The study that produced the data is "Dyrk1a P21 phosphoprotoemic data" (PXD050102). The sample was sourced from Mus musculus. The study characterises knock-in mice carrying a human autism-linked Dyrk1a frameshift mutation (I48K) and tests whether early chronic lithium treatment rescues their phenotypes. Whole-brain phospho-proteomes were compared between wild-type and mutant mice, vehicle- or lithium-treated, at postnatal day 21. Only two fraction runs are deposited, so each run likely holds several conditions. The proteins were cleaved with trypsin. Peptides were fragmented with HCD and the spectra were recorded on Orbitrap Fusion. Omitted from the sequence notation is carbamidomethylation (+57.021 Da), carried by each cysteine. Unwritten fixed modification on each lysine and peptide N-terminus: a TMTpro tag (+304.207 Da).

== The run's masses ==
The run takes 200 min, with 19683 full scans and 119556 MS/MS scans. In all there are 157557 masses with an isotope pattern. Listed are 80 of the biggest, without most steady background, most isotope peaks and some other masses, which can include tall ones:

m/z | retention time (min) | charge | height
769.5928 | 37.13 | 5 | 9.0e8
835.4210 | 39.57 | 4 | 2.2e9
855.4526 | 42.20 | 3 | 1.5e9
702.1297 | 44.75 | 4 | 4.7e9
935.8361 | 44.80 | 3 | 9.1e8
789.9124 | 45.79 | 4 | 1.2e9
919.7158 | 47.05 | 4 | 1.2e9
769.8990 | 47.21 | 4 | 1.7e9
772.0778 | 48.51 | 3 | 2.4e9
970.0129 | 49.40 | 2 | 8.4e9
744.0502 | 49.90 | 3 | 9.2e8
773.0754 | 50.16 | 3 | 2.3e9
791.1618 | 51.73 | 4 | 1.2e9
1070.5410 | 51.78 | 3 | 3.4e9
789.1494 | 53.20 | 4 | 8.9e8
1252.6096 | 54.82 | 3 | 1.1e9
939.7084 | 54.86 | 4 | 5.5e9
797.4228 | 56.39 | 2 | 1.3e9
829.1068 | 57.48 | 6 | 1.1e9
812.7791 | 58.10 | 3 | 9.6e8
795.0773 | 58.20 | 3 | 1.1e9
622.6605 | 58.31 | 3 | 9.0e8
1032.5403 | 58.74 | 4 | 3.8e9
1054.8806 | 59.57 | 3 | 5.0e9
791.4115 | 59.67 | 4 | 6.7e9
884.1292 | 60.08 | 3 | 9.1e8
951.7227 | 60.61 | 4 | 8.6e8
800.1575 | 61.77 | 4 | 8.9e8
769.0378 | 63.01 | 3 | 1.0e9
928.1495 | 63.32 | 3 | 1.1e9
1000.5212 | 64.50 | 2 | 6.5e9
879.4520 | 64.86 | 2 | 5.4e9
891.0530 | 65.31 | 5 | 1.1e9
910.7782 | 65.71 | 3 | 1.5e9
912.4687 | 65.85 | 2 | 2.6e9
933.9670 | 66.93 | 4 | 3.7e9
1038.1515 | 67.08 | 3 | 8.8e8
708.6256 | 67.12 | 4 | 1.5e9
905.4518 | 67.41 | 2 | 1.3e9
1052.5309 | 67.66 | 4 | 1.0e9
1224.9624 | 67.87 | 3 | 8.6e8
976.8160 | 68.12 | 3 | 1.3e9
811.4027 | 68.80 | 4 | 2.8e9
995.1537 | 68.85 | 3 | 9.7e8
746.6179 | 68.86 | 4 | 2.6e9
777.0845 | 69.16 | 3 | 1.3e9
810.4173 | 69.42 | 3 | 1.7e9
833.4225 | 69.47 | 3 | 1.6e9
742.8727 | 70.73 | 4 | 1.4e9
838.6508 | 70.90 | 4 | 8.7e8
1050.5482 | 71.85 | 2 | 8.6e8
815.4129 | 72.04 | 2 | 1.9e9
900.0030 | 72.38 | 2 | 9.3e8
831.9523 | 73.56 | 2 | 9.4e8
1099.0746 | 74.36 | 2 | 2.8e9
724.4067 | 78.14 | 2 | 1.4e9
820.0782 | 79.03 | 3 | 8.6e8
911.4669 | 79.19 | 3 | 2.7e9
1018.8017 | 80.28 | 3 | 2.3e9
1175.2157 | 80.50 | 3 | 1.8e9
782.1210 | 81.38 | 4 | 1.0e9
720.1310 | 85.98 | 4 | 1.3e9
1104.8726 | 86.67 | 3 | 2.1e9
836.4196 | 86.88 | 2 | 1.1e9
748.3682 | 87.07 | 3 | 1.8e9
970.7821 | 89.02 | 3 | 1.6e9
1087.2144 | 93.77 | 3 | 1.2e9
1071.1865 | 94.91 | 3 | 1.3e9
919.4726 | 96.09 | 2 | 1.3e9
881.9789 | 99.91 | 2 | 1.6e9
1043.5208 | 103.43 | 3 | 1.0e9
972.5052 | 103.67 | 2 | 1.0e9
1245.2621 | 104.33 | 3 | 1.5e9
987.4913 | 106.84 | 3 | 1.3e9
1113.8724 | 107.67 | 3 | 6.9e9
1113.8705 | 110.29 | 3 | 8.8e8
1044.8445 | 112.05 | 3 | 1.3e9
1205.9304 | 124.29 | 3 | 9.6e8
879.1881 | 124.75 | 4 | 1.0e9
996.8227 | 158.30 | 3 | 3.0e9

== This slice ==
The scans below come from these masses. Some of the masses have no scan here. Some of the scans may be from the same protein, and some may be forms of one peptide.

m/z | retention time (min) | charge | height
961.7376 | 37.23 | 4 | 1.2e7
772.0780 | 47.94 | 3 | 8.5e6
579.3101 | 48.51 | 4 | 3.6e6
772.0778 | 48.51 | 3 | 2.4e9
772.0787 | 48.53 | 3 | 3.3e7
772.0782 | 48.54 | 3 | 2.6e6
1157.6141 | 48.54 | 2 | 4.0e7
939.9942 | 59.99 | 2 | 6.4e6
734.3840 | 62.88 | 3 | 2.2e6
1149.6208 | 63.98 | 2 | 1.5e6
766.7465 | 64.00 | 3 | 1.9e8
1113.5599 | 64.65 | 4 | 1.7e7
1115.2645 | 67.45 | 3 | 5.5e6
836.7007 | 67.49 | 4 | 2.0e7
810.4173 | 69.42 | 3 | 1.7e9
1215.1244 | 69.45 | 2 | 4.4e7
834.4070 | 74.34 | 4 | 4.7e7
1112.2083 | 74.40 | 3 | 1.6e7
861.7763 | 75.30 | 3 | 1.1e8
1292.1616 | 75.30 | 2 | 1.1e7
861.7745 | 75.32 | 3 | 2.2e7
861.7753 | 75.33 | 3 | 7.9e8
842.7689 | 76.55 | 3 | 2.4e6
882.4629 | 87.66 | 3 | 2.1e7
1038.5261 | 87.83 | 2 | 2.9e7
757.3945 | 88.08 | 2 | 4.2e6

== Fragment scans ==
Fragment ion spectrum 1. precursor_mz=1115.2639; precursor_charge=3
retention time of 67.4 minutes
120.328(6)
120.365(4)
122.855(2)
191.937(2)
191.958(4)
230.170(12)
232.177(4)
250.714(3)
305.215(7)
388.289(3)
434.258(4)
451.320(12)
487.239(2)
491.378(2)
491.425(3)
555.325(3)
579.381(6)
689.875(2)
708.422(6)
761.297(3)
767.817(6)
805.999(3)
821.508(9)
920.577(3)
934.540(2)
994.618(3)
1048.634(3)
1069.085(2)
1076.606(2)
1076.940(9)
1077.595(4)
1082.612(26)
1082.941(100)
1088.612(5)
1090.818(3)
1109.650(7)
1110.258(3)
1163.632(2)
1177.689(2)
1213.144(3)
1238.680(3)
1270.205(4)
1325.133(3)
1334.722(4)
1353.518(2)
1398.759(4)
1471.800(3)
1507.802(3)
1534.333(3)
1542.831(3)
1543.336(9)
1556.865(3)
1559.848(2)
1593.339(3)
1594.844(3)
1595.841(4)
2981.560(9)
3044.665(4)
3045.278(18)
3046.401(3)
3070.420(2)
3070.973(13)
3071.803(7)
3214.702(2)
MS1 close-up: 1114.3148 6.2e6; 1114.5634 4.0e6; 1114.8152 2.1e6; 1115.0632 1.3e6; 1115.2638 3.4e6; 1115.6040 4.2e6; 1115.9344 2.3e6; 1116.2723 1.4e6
Fragment annotation: y1+ +K = 451.320; y2+ +Q = 579.381; y3+ +E = 708.422; y4+ +L = 821.508; y5+ +V = 920.577; y6+ +Q = 1048.634; y7+ +E = 1177.689; y10++ +EEK = 934.540; b1+ +E = 434.258; b3+ +QK = 994.618; b4+ +D = 1109.650; b4++ = 555.325; b5+ +E = 1238.680; y13-H3PO4++ = 1069.085; b7-H3PO4++ = 689.875; b8-H3PO4+ = 1507.802; b12-H3PO4++ = 1163.632; b13-H3PO4++ = 1213.144; parent-H3PO4+++ = 1082.612; intact tag = 305.215
Suggested sequence: EQKDEAS(ph)EEKEQVLEQK
Certainty: 99%
Source protein: Microtubule-associated protein 1A (Map1a, Q9QYR6)

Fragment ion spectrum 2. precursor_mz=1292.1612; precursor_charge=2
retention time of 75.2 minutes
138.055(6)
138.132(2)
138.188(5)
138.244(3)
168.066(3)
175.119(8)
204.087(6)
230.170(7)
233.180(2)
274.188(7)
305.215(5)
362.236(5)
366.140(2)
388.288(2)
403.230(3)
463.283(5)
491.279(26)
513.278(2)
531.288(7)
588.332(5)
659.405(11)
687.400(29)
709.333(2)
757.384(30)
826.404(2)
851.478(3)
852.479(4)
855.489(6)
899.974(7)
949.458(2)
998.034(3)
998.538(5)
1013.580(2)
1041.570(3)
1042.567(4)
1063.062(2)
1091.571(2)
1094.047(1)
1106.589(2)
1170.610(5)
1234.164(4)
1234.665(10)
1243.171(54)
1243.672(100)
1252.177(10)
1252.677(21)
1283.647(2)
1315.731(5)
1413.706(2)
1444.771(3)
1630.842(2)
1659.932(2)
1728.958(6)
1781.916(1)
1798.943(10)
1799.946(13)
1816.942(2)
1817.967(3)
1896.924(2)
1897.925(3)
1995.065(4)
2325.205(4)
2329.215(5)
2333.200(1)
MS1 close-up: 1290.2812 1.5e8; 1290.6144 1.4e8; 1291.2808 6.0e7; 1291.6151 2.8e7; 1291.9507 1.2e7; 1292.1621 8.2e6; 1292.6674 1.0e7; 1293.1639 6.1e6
Fragment annotation: y1+ +R = 175.119; y2+ +V = 274.188; y3+ +E = 403.230; y4+ +Q = 531.288; y6+ +PE = 757.384; y9+ +GKS(ph) = 1413.706; y13+ = 1896.924; b1+ +G = 362.236; b2+ +E = 491.279; b3+ +P = 588.332; b4+ +V = 687.400; b6+ +PA = 855.489; b7+ +W = 1041.570; b8+ +E = 1170.610; b10+ +GK = 1659.932; y4-H2O+ = 513.278; y7-H3PO4+ = 826.404; y9-H3PO4+ = 1315.731; y10-H3PO4+ = 1444.771; y11-H3PO4+ = 1630.842; y13-H3PO4+ = 1798.943; y13-H3PO4++ = 899.974; y15-H3PO4+ = 1995.065; y15-H3PO4++ = 998.034; b11-H3PO4+ = 1728.958; b15-H3PO4++ = 1106.589; a2+ = 463.283; a4+ = 659.405; a7+ = 1013.580; parent-H3PO4++ = 1243.171; parent-NH3++ = 1283.647; intact tag = 305.215; y15-H3PO4++ isotope = 998.538; parent-H3PO4++ isotope = 1243.672; y13-H3PO4+ isotope = 1799.946; y13+ isotope = 1897.925
Suggested sequence: GEPVPAWEGKS(ph)PEQEVR
Certainty: 99%
Source protein: Microtubule-associated protein 1A (Map1a, Q9QYR6)

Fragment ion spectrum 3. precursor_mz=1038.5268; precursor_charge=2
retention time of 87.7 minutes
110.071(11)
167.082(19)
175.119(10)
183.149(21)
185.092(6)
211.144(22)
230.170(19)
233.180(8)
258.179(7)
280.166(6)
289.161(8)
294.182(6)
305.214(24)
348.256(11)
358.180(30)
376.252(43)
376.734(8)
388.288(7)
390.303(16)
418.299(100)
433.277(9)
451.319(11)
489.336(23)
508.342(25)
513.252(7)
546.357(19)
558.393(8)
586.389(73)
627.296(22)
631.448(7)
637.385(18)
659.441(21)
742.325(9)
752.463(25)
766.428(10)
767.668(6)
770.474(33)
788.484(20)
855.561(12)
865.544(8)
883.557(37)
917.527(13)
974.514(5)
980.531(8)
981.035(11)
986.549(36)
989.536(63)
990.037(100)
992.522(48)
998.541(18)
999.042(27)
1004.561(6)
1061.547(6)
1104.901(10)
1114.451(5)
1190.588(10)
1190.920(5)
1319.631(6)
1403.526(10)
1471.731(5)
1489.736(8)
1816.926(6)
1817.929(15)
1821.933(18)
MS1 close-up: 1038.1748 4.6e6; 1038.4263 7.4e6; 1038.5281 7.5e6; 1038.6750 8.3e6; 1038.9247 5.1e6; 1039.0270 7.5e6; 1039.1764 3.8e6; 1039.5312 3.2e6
Fragment annotation: y1+ +K = 451.319; y2+ +G = 508.342; y3+ +E = 637.385; y4+ +E = 766.428; y6+ +PE = 992.522; b1+ +A = 376.252; b2+ +L = 489.336; b3+ +G = 546.357; b4+ +L = 659.441; b5+ +E = 788.484; b6+ +E = 917.527; y6-H2O+ = 974.514; y7-H3PO4+ = 1061.547; y8-H3PO4+ = 1190.588; y9-H3PO4+ = 1319.631; y11-H3PO4+ = 1489.736; b5-H2O+ = 770.474; b7-H3PO4+ = 986.549; a1+ = 348.256; a4+ = 631.448; parent-H3PO4++ = 989.536; intact tag = 305.214; parent-H3PO4++ isotope = 990.037
Suggested sequence: ALGLEES(ph)PEEEGK
Certainty: 99%
Source protein: Microtubule-associated protein 1A (Map1a, Q9QYR6)

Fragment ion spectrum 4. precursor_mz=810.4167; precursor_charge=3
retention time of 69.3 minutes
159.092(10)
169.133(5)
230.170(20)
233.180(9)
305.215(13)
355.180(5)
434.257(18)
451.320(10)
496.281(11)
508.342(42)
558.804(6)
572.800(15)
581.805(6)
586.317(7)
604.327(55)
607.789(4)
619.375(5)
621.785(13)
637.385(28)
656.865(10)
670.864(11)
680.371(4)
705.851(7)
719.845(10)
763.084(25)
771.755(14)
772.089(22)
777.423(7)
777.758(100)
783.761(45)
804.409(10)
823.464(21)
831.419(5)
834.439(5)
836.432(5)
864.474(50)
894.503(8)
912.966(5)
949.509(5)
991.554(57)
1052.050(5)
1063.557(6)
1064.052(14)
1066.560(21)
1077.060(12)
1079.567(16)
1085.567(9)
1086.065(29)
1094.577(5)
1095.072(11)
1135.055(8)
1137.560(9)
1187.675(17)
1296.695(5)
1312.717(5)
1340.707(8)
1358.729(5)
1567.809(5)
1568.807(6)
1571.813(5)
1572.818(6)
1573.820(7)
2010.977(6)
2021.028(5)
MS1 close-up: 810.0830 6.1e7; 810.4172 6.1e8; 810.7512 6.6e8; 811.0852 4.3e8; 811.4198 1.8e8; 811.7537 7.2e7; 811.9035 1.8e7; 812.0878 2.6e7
Fragment annotation: y1+ +K = 451.320; y2+ +G = 508.342; y3+ +E = 637.385; y4+ +W = 823.464; y5+ +A = 894.503; y6+ +P = 991.554; y6++ = 496.281; y8+ +PV = 1187.675; y13++ = 864.474; b1+ +E = 434.257; b8++ = 621.785; b10++ +PV = 719.845; y3-H2O+ = 619.375; y15-H3PO4++ = 949.509; b3-H3PO4+ = 604.327; b8-H3PO4++ = 572.800; b10-H3PO4+ = 1340.707; b10-H3PO4++ = 670.864; parent-H3PO4+++ = 777.758; parent-H2O+++ = 804.409; internal PAW = 355.180; imm. W = 159.092; intact tag = 305.215
Suggested sequence: ETS(ph)PTRGEPVPAWEGK
Certainty: 95%
Could also be: ET(ph)SPTRGEPVPAWEGK [5%]
Source protein: Microtubule-associated protein 1A (Map1a, Q9QYR6)

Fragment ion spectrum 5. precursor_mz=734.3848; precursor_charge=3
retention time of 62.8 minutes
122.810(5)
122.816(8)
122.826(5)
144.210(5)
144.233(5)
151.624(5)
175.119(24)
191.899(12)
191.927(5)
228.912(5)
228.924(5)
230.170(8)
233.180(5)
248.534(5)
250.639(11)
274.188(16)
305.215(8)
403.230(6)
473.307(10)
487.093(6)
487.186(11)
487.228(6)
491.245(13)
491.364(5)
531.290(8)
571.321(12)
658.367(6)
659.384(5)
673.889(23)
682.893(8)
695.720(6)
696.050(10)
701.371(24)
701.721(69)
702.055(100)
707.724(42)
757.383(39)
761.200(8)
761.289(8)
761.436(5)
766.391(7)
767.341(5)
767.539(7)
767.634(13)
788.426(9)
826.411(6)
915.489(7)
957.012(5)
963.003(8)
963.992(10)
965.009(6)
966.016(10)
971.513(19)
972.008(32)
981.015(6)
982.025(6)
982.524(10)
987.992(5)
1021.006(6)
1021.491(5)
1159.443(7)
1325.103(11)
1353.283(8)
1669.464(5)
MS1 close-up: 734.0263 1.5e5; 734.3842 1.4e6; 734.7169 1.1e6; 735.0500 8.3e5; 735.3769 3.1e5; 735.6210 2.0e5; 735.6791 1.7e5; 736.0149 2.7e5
Relative to scan 2, the neutral mass is about 382.18 Da lighter. Recurring here: that scan's y1+, y2+, y3+, y4+ and y6+. Moved by the same mass: that scan's b6+ to 473.307 (b2+ here), b7+ to 659.384 (b3+ here), b8+ to 788.426 (b4+ here).
Fragment annotation: y1+ +R = 175.119; y2+ +V = 274.188; y3+ +E = 403.230; y4+ +Q = 531.290; y6+ +PE = 757.383; b2+ +PA = 473.307; b3+ +W = 659.384; b4+ +E = 788.426; y7-H3PO4+ = 826.411; y9-H3PO4++ = 658.367; b7-H3PO4++ = 673.889; b11-H3PO4++ = 915.489; parent-H3PO4+++ = 701.721; intact tag = 305.215; parent-H3PO4+++ isotope = 702.055
Suggested sequence: PAWEGKS(ph)PEQEVR
Certainty: 99%
Source protein: Microtubule-associated protein 1A (Map1a, Q9QYR6)

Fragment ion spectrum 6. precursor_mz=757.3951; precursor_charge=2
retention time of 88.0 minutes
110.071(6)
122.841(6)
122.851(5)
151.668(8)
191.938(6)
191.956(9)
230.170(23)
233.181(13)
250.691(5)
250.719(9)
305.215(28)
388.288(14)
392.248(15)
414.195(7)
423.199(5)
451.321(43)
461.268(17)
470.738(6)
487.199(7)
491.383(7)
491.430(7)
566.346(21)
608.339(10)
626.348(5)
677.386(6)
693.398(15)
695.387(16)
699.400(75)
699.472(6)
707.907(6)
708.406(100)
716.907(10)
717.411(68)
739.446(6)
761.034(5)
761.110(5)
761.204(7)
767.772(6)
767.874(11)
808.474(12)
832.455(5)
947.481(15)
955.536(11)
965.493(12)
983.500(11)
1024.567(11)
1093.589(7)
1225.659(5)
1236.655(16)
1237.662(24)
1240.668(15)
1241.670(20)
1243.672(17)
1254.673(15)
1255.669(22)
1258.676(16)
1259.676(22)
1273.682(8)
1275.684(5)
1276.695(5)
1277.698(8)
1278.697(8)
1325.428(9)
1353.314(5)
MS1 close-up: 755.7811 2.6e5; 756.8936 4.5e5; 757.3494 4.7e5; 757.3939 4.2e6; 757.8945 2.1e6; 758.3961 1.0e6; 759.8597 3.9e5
Fragment annotation: y1+ +K = 451.321; y2+ +D = 566.346; y3+ +E = 695.387; y4+ +L = 808.474; y5+ +F = 955.536; b1+ +S = 392.248; y3-H2O+ = 677.386; y6-H3PO4+ = 1024.567; b2-H3PO4+ = 461.268; b3-H3PO4+ = 608.339; b6-H3PO4+ = 965.493; parent-H3PO4++ = 708.406; intact tag = 305.215
Suggested sequence: SS(ph)FLEDK
Certainty: 99%
Source protein: Microtubule-associated protein 1A (Map1a, Q9QYR6)

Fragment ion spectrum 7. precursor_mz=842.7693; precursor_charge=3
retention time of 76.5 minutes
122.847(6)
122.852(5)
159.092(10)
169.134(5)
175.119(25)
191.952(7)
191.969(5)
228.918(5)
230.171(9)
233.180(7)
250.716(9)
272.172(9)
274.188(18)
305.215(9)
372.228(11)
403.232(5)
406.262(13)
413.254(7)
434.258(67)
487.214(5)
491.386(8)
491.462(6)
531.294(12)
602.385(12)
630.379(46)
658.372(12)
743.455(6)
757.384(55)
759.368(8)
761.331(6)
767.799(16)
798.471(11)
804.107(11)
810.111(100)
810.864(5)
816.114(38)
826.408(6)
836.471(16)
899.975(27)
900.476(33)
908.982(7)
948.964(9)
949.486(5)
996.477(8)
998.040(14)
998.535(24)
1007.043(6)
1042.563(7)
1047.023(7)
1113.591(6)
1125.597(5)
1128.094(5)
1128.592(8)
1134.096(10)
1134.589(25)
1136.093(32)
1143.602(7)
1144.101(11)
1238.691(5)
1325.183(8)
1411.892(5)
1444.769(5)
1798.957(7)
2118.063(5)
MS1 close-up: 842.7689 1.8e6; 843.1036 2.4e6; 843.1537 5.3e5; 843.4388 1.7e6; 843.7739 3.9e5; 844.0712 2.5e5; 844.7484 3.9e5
Against scan 2, this peptide measures about 57.02 Da lighter. Shared peaks include scan 2's y1+, y2+, y3+, y4+ and y6+. Shifted by that mass: scan 2's b2+ to 434.258 (b1+ here), b4+ to 630.379 (b3+ here), b6+ to 798.471 (b5+ here), b8+ to 1113.591 (b7+ here).
Fragment annotation: y1+ +R = 175.119; y2+ +V = 274.188; y3+ +E = 403.232; y4+ +Q = 531.294; y6+ +PE = 757.384; y13++ = 948.964; y15++ +PV = 1047.023; b1+ +E = 434.258; b3+ +PV = 630.379; b5+ +PA = 798.471; b7+ +WE = 1113.591; y7-H3PO4+ = 826.408; y9-H3PO4++ = 658.372; y10-H3PO4+ = 1444.769; y13-H3PO4+ = 1798.957; y13-H3PO4++ = 899.975; y15-H3PO4++ = 998.040; b10-H3PO4++ = 836.471; a1+ = 406.262; a3+ = 602.385; parent-H3PO4+++ = 810.111; imm. W = 159.092; intact tag = 305.215; y13-H3PO4++ isotope = 900.476; y15-H3PO4++ isotope = 998.535
Suggested sequence: EPVPAWEGKS(ph)PEQEVR
Certainty: 99%
Source protein: Microtubule-associated protein 1A (Map1a, Q9QYR6)

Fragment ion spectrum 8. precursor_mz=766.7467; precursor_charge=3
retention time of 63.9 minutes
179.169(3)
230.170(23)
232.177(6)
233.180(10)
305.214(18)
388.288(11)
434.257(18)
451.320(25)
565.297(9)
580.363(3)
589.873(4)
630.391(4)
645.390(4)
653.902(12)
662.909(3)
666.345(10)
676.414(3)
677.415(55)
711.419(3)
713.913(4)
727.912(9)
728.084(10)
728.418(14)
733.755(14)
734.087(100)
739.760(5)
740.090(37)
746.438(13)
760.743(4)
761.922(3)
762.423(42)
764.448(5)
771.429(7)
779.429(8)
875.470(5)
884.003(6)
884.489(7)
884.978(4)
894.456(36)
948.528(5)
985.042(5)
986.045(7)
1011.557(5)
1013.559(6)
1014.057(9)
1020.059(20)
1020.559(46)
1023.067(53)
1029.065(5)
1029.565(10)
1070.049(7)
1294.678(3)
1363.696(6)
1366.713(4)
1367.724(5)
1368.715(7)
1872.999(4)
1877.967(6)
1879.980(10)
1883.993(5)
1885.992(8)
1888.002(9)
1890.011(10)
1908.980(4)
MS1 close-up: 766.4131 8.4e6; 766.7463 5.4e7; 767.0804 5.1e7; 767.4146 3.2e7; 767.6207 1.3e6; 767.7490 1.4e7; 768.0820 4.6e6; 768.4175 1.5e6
Fragment annotation: y1+ +K = 451.320; y2+ +E = 580.363; y3+ +P = 677.415; b1+ +E = 434.257; b2+ +M = 565.297; b3+ +T = 666.345; b4+ +L = 779.429; b5+ +D = 894.456; b7++ +QK = 727.912; y4-H3PO4+ = 746.438; y5-H3PO4++ = 589.873; y6-H3PO4++ = 653.902; y7-H3PO4++ = 711.419; y10-H3PO4++ = 884.003; b8-H3PO4++ = 762.423; b10-H3PO4++ = 875.470; parent-H3PO4+++ = 734.087; parent-H2O+++ = 760.743; intact tag = 305.214; b7++ isotope = 728.418
Suggested sequence: EMTLDQKS(ph)PEK
Certainty: 99%
Source protein: Microtubule-associated protein 1A (Map1a, Q9QYR6)

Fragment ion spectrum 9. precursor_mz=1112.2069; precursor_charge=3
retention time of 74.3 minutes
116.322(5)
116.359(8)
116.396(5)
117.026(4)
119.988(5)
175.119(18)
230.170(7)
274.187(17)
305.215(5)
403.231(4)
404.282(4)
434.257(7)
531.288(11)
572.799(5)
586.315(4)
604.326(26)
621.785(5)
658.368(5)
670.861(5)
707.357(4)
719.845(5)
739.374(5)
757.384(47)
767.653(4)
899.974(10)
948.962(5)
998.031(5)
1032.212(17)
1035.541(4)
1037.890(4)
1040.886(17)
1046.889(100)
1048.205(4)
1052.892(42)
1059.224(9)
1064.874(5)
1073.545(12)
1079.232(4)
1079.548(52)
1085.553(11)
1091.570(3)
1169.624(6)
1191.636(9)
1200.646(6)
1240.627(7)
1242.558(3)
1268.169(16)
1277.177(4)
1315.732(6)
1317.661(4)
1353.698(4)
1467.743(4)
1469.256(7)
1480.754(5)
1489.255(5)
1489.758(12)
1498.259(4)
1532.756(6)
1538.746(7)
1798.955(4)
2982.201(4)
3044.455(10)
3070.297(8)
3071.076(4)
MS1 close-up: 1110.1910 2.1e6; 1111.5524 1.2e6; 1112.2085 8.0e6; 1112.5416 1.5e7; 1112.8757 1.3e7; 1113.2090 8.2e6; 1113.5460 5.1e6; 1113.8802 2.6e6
Relative to scan 2, the neutral mass is about 751.29 Da heavier. Shared peaks include scan 2's y1+, y2+, y3+, y4+ and y6+. Shifted by that mass: that scan's b2+ to 1242.558 (b8+ here).
Fragment annotation: y1+ +R = 175.119; y2+ +V = 274.187; y3+ +E = 403.231; y4+ +Q = 531.288; y6+ +PE = 757.384; y9++ +GKS(ph) = 707.357; y13++ = 948.962; b1+ +E = 434.257; b8+ = 1242.558; b8++ = 621.785; b10++ +PV = 719.845; y6-H2O+ = 739.374; y9-H3PO4+ = 1315.732; y9-H3PO4++ = 658.368; y13-H3PO4+ = 1798.955; y13-H3PO4++ = 899.974; y15-H3PO4++ = 998.031; y20-H3PO4++ = 1268.169; b3-H3PO4+ = 604.326; b8-H3PO4++ = 572.799; b10-H3PO4++ = 670.861; b17-H3PO4++ = 1240.627; parent-H3PO4+++ = 1079.548; intact tag = 305.215
Suggested sequence: ETS(ph)PTRGEPVPAWEGKS(ph)PEQEVR
Certainty: 85%
Could also be: ET(ph)SPTRGEPVPAWEGKS(ph)PEQEVR [5%]
Source protein: Microtubule-associated protein 1A (Map1a, Q9QYR6)

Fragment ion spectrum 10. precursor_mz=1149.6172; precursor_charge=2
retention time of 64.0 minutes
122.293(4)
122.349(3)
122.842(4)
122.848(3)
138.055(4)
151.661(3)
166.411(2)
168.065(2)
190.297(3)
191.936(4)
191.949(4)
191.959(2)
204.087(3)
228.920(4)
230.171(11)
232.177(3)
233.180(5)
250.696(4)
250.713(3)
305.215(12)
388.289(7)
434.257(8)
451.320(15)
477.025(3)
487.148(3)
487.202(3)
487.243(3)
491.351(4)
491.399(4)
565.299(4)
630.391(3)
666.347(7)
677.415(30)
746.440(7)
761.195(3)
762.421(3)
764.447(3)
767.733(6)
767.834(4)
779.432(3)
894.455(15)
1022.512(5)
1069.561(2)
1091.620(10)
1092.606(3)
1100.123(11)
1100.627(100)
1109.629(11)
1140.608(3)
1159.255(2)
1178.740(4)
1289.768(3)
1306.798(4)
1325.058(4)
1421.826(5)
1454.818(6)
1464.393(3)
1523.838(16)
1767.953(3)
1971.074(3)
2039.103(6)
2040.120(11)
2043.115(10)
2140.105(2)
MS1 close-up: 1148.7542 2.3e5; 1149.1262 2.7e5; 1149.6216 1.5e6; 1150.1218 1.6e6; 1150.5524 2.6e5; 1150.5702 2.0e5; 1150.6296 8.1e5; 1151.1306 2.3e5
The same neutral mass as scan 8, at another charge and at about the same time. The peaks in common include scan 8's b1+, b2+, b3+, b4+, b5+, y1+ and y3+.
Fragment annotation: y1+ +K = 451.320; y3+ +PE = 677.415; b1+ +E = 434.257; b2+ +M = 565.299; b3+ +T = 666.347; b4+ +L = 779.432; b5+ +D = 894.455; b6+ +Q = 1022.512; b7+ +K = 1454.818; y4-H3PO4+ = 746.440; y5-H3PO4+ = 1178.740; y6-H3PO4+ = 1306.798; y7-H3PO4+ = 1421.826; b8-H3PO4+ = 1523.838; b8-H3PO4++ = 762.421; parent-H3PO4++ = 1100.627; parent-H2O++ = 1140.608; intact tag = 305.215
Suggested sequence: EMTLDQKS(ph)PEK
Certainty: 99%
Source protein: Microtubule-associated protein 1A (Map1a, Q9QYR6)

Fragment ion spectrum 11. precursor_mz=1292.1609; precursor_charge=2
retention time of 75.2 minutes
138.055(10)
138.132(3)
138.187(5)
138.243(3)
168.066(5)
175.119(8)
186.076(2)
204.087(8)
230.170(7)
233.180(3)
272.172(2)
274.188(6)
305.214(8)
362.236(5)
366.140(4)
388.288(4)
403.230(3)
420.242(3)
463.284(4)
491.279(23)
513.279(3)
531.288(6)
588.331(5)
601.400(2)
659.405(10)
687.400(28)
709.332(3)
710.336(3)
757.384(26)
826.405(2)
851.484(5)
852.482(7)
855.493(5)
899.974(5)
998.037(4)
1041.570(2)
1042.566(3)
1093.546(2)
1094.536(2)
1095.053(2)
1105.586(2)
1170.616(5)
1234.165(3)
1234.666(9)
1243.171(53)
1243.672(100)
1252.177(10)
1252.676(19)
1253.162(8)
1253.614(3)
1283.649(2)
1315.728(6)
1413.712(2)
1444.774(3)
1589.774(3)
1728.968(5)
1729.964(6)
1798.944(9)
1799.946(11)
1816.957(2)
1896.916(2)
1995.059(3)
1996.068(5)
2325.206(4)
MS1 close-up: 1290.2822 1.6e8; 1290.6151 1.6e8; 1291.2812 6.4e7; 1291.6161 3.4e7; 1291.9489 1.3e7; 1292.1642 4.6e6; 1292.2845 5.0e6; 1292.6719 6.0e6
The same precursor as scan 2 and at about the same time. Shared peaks include scan 2's b8+, y1+, y2+, y3+, y4+, y6+, y9+ and y13+.
Fragment annotation: y1+ +R = 175.119; y2+ +V = 274.188; y3+ +E = 403.230; y4+ +Q = 531.288; y6+ +PE = 757.384; y9+ +GKS(ph) = 1413.712; y13+ = 1896.916; b1+ +G = 362.236; b2+ +E = 491.279; b3+ +P = 588.331; b4+ +V = 687.400; b6+ +PA = 855.493; b7+ +W = 1041.570; b8+ +E = 1170.616; y4-H2O+ = 513.279; y7-H3PO4+ = 826.405; y9-H3PO4+ = 1315.728; y10-H3PO4+ = 1444.774; y13-H3PO4+ = 1798.944; y13-H3PO4++ = 899.974; y15-H3PO4+ = 1995.059; y15-H3PO4++ = 998.037; b11-H3PO4+ = 1728.968; a2+ = 463.284; a4+ = 659.405; parent-H3PO4++ = 1243.171; parent-NH3++ = 1283.649; intact tag = 305.214; parent-H3PO4++ isotope = 1243.672; b11-H3PO4+ isotope = 1729.964; y13-H3PO4+ isotope = 1799.946; y15-H3PO4+ isotope = 1996.068
Suggested sequence: GEPVPAWEGKS(ph)PEQEVR
Certainty: 99%
Source protein: Microtubule-associated protein 1A (Map1a, Q9QYR6)

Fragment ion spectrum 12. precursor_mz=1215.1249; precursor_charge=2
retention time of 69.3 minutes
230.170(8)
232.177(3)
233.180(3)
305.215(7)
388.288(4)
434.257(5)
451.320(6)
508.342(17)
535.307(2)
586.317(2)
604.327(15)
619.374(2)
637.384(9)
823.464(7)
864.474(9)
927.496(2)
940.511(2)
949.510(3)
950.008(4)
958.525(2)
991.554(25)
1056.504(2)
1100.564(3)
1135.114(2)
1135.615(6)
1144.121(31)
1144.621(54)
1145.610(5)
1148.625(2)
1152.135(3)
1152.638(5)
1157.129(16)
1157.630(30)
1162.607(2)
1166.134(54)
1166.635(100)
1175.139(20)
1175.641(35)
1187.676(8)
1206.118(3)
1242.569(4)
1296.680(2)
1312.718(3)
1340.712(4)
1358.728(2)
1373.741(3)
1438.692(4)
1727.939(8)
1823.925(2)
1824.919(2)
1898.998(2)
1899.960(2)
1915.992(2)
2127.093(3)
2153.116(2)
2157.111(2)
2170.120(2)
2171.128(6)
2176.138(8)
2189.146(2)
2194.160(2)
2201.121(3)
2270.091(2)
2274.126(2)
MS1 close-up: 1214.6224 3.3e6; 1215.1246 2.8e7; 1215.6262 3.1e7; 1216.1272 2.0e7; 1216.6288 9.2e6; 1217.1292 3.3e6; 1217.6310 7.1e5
Same neutral mass as scan 4, at another charge and at about the same time. Recurring here: scan 4's b1+, y1+, y2+, y3+, y4+, y6+, y8+ and y13++.
Fragment annotation: y1+ +K = 451.320; y2+ +G = 508.342; y3+ +E = 637.384; y4+ +W = 823.464; y6+ +PA = 991.554; y8+ +PV = 1187.676; y10+ +GE = 1373.741; y13+ +PTR = 1727.939; y13++ = 864.474; b1+ +E = 434.257; b2+ +T = 535.307; b6+ = 1056.504; b8+ +GE = 1242.569; b10+ +PV = 1438.692; y3-H2O+ = 619.374; y15-H3PO4++ = 949.510; b3-H3PO4+ = 604.327; b6-H3PO4+ = 958.525; b10-H3PO4+ = 1340.712; b14-H3PO4+ = 1823.925; parent-H3PO4++ = 1166.134; parent-H2O++ = 1206.118; intact tag = 305.215; y15-H3PO4++ isotope = 950.008; parent-H3PO4++ isotope = 1166.635; b14-H3PO4+ isotope = 1824.919
Suggested sequence: ETS(ph)PTRGEPVPAWEGK
Certainty: 99%
Source protein: Microtubule-associated protein 1A (Map1a, Q9QYR6)

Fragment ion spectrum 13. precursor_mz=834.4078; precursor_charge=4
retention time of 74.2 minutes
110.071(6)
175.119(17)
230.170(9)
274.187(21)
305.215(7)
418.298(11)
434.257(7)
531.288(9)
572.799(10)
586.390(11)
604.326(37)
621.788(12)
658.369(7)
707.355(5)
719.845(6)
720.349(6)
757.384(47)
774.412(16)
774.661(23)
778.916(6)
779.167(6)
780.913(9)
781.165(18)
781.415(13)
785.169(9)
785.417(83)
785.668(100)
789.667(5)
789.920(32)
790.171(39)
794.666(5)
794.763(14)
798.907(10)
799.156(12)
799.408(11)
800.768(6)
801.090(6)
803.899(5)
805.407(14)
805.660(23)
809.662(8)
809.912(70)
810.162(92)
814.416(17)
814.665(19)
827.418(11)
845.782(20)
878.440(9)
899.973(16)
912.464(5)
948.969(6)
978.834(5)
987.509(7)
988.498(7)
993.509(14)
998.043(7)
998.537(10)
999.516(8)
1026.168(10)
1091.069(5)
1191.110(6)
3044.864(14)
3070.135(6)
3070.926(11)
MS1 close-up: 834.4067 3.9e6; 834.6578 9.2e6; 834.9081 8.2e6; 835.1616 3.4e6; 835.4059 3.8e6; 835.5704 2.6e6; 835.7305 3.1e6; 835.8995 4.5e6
The same neutral mass as scan 9, at another charge and at about the same time. Shared peaks include scan 9's b8++, b10++, y1+, y2+, y4+, y6+, y9++ and y13++.
Fragment annotation: y1+ +R = 175.119; y2+ +V = 274.187; y4+ +QE = 531.288; y6+ +PE = 757.384; y9++ +GKS(ph) = 707.355; y13++ = 948.969; y20+++ = 878.440; b1+ +E = 434.257; b8++ = 621.788; b10++ +PV = 719.845; b12++ +PA = 803.899; y9-H3PO4++ = 658.369; y13-H3PO4++ = 899.973; y15-H3PO4++ = 998.043; y17-H3PO4++ = 1091.069; b3-H3PO4+ = 604.326; b8-H3PO4++ = 572.799; b14-H3PO4++ = 912.464; parent-H3PO4++++ = 809.912; intact tag = 305.215; b10++ isotope = 720.349; parent-H3PO4++++ isotope = 810.162; y15-H3PO4++ isotope = 998.537
Suggested sequence: ETS(ph)PTRGEPVPAWEGKS(ph)PEQEVR
Certainty: 80%
Could also be: ET(ph)SPTRGEPVPAWEGKS(ph)PEQEVR [15%]
Source protein: Microtubule-associated protein 1A (Map1a, Q9QYR6)

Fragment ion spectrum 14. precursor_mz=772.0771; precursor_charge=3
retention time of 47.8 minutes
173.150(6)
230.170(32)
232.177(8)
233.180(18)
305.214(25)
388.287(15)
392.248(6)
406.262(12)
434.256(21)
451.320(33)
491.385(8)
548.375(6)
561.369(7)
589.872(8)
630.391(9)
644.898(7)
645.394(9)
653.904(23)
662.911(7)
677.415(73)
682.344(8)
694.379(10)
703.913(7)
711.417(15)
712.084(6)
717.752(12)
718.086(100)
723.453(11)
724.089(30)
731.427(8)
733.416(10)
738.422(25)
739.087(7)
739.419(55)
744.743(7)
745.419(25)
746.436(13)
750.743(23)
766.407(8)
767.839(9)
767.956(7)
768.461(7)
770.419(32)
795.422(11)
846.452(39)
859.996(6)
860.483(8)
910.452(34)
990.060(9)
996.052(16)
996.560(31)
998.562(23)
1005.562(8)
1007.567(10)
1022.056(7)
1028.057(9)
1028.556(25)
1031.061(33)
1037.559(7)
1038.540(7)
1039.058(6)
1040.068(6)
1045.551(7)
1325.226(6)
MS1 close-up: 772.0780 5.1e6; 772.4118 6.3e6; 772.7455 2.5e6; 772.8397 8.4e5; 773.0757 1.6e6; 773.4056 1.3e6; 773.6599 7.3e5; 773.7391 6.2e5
Relative to scan 10, the neutral mass is about 15.99 Da heavier. Shared peaks include that scan's b1+, y1+ and y3+. Shifted by that mass: scan 10's b3+ to 682.344, b4+ to 795.422, b5+ to 910.452.
Fragment annotation: y1+ +K = 451.320; y3+ +PE = 677.415; b1+ +E = 434.256; b3+ +M(ox)T = 682.344; b4+ +L = 795.422; b5+ +D = 910.452; y4-H3PO4+ = 746.436; y5-H3PO4++ = 589.872; y6-H3PO4++ = 653.904; y6-NH3++ = 694.379; y7-H3PO4++ = 711.417; y8-H3PO4++ = 767.956; b4-CH4SO+ = 731.427; b5-CH4SO+ = 846.452; b8-H3PO4++ = 770.419; a1+ = 406.262; parent-H3PO4+++ = 739.419; parent-CH4SO+++ = 750.743; parent-NH3+++ = 766.407; intact tag = 305.214; y8-H3PO4++ isotope = 768.461
Suggested sequence: EM(ox)TLDQKS(ph)PEK
Certainty: 99%
Source protein: Microtubule-associated protein 1A (Map1a, Q9QYR6)

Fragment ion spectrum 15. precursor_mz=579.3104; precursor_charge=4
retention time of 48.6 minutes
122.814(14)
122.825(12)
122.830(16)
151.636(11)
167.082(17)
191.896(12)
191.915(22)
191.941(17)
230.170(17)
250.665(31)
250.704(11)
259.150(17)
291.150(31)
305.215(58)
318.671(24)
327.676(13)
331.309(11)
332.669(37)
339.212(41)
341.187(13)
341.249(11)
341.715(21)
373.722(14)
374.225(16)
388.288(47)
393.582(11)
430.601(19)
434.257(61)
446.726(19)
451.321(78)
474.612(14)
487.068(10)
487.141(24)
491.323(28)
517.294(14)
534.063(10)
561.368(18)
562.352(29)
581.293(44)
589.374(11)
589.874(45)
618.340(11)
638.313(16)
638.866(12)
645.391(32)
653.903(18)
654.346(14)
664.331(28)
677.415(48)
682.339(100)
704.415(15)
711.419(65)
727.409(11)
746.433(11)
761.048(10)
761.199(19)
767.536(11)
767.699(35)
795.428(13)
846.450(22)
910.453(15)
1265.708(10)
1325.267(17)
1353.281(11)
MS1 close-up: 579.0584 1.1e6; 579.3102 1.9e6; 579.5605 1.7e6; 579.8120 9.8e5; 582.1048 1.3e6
The same neutral mass as scan 14, at another charge. The peaks in common include scan 14's b1+, b3+, b4+, b5+, y1+ and y3+.
Fragment annotation: y1+ +K = 451.321; y3+ +PE = 677.415; y3++ = 339.212; y5++ +KS(ph) = 638.866; b1+ +E = 434.257; b2+ +M(ox) = 581.293; b3+ +T = 682.339; b4+ +L = 795.428; b5+ +D = 910.453; y2-H2O+ = 562.352; y4-H3PO4+ = 746.433; y4-H3PO4++ = 373.722; y5-H3PO4++ = 589.874; y6-H3PO4++ = 653.903; y7-H3PO4++ = 711.419; b2-CH4SO+ = 517.294; b3-CH4SO+ = 618.340; b3-H2O+ = 664.331; b5-CH4SO+ = 846.450; a3+ = 654.346; internal QK = 561.368; intact tag = 305.215
Suggested sequence: EM(ox)TLDQKS(ph)PEK
Certainty: 99%
Source protein: Microtubule-associated protein 1A (Map1a, Q9QYR6)

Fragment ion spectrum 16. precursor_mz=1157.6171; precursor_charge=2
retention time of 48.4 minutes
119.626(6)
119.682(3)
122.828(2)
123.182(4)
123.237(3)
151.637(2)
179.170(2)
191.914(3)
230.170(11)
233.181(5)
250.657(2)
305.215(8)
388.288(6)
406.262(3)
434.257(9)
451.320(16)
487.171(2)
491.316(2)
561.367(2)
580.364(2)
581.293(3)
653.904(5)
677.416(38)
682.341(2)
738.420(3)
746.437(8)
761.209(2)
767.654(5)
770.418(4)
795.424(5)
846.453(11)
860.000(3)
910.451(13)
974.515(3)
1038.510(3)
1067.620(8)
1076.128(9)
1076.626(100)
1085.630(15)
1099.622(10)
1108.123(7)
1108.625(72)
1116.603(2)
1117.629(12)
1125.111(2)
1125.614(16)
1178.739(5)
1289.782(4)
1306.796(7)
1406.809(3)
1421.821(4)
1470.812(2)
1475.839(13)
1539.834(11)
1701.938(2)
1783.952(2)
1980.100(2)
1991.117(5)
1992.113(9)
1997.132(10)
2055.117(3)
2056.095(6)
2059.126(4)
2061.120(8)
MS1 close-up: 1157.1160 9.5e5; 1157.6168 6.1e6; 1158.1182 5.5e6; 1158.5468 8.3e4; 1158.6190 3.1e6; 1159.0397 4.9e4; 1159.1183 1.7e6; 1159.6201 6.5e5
The same neutral mass as scan 15, in a different charge state and at about the same time. The peaks in common include scan 15's b1+, b2+, b3+, b4+, b5+, y1+ and y3+.
Fragment annotation: y1+ +K = 451.320; y2+ +E = 580.364; y3+ +P = 677.416; b1+ +E = 434.257; b2+ +M(ox) = 581.293; b3+ +T = 682.341; b4+ +L = 795.424; b5+ +D = 910.451; b6+ +Q = 1038.510; b7+ +K = 1470.812; y4-H3PO4+ = 746.437; y5-H3PO4+ = 1178.739; y6-H3PO4+ = 1306.796; y6-H3PO4++ = 653.904; y7-H3PO4+ = 1421.821; b5-CH4SO+ = 846.453; b6-CH4SO+ = 974.515; b7-CH4SO+ = 1406.809; b8-H3PO4+ = 1539.834; b8-H3PO4++ = 770.418; a1+ = 406.262; parent-H3PO4++ = 1108.625; parent-CH4SO++ = 1125.614; intact tag = 305.215
Suggested sequence: EM(ox)TLDQKS(ph)PEK
Certainty: 99%
Source protein: Microtubule-associated protein 1A (Map1a, Q9QYR6)

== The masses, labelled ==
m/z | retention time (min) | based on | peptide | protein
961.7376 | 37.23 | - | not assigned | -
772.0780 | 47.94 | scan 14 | EM(ox)TLDQKS(ph)PEK | Map1a
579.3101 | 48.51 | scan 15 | EM(ox)TLDQKS(ph)PEK | Map1a
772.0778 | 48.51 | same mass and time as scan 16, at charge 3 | EM(ox)TLDQKS(ph)PEK | Map1a
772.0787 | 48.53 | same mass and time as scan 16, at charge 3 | EM(ox)TLDQKS(ph)PEK | Map1a
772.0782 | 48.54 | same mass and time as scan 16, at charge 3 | EM(ox)TLDQKS(ph)PEK | Map1a
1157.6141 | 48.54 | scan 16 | EM(ox)TLDQKS(ph)PEK | Map1a
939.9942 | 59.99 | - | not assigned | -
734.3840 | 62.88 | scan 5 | PAWEGKS(ph)PEQEVR | Map1a
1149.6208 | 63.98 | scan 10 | EMTLDQKS(ph)PEK | Map1a
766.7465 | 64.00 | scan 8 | EMTLDQKS(ph)PEK | Map1a
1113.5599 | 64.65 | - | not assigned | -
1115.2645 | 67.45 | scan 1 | EQKDEAS(ph)EEKEQVLEQK | Map1a
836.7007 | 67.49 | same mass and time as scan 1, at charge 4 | EQKDEAS(ph)EEKEQVLEQK | Map1a
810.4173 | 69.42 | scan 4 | ETS(ph)PTRGEPVPAWEGK (site uncertain) | Map1a
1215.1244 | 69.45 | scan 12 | ETS(ph)PTRGEPVPAWEGK | Map1a
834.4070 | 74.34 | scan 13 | ETS(ph)PTRGEPVPAWEGKS(ph)PEQEVR (site uncertain) | Map1a
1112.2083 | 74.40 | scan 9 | ETS(ph)PTRGEPVPAWEGKS(ph)PEQEVR (site uncertain) | Map1a
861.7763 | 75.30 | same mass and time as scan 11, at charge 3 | GEPVPAWEGKS(ph)PEQEVR | Map1a
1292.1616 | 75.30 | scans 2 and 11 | GEPVPAWEGKS(ph)PEQEVR | Map1a
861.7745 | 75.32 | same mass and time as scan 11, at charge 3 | GEPVPAWEGKS(ph)PEQEVR | Map1a
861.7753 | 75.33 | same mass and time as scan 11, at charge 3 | GEPVPAWEGKS(ph)PEQEVR | Map1a
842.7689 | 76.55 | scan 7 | EPVPAWEGKS(ph)PEQEVR | Map1a
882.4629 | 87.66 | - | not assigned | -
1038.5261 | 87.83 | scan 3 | ALGLEES(ph)PEEEGK | Map1a
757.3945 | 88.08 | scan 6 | SS(ph)FLEDK | Map1a

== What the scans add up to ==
- Scans 1, 2, 3, 4, 5, 6, 7, 8, 9, 10, 11, 12, 13, 14, 15 and 16: 9 peptides of Microtubule-associated protein 1A (Map1a, Q9QYR6). These scans cover residues 1510-1526, 1561-1567, 1573-1583, 1600-1612 and 1632-1654 of its 2776 residues.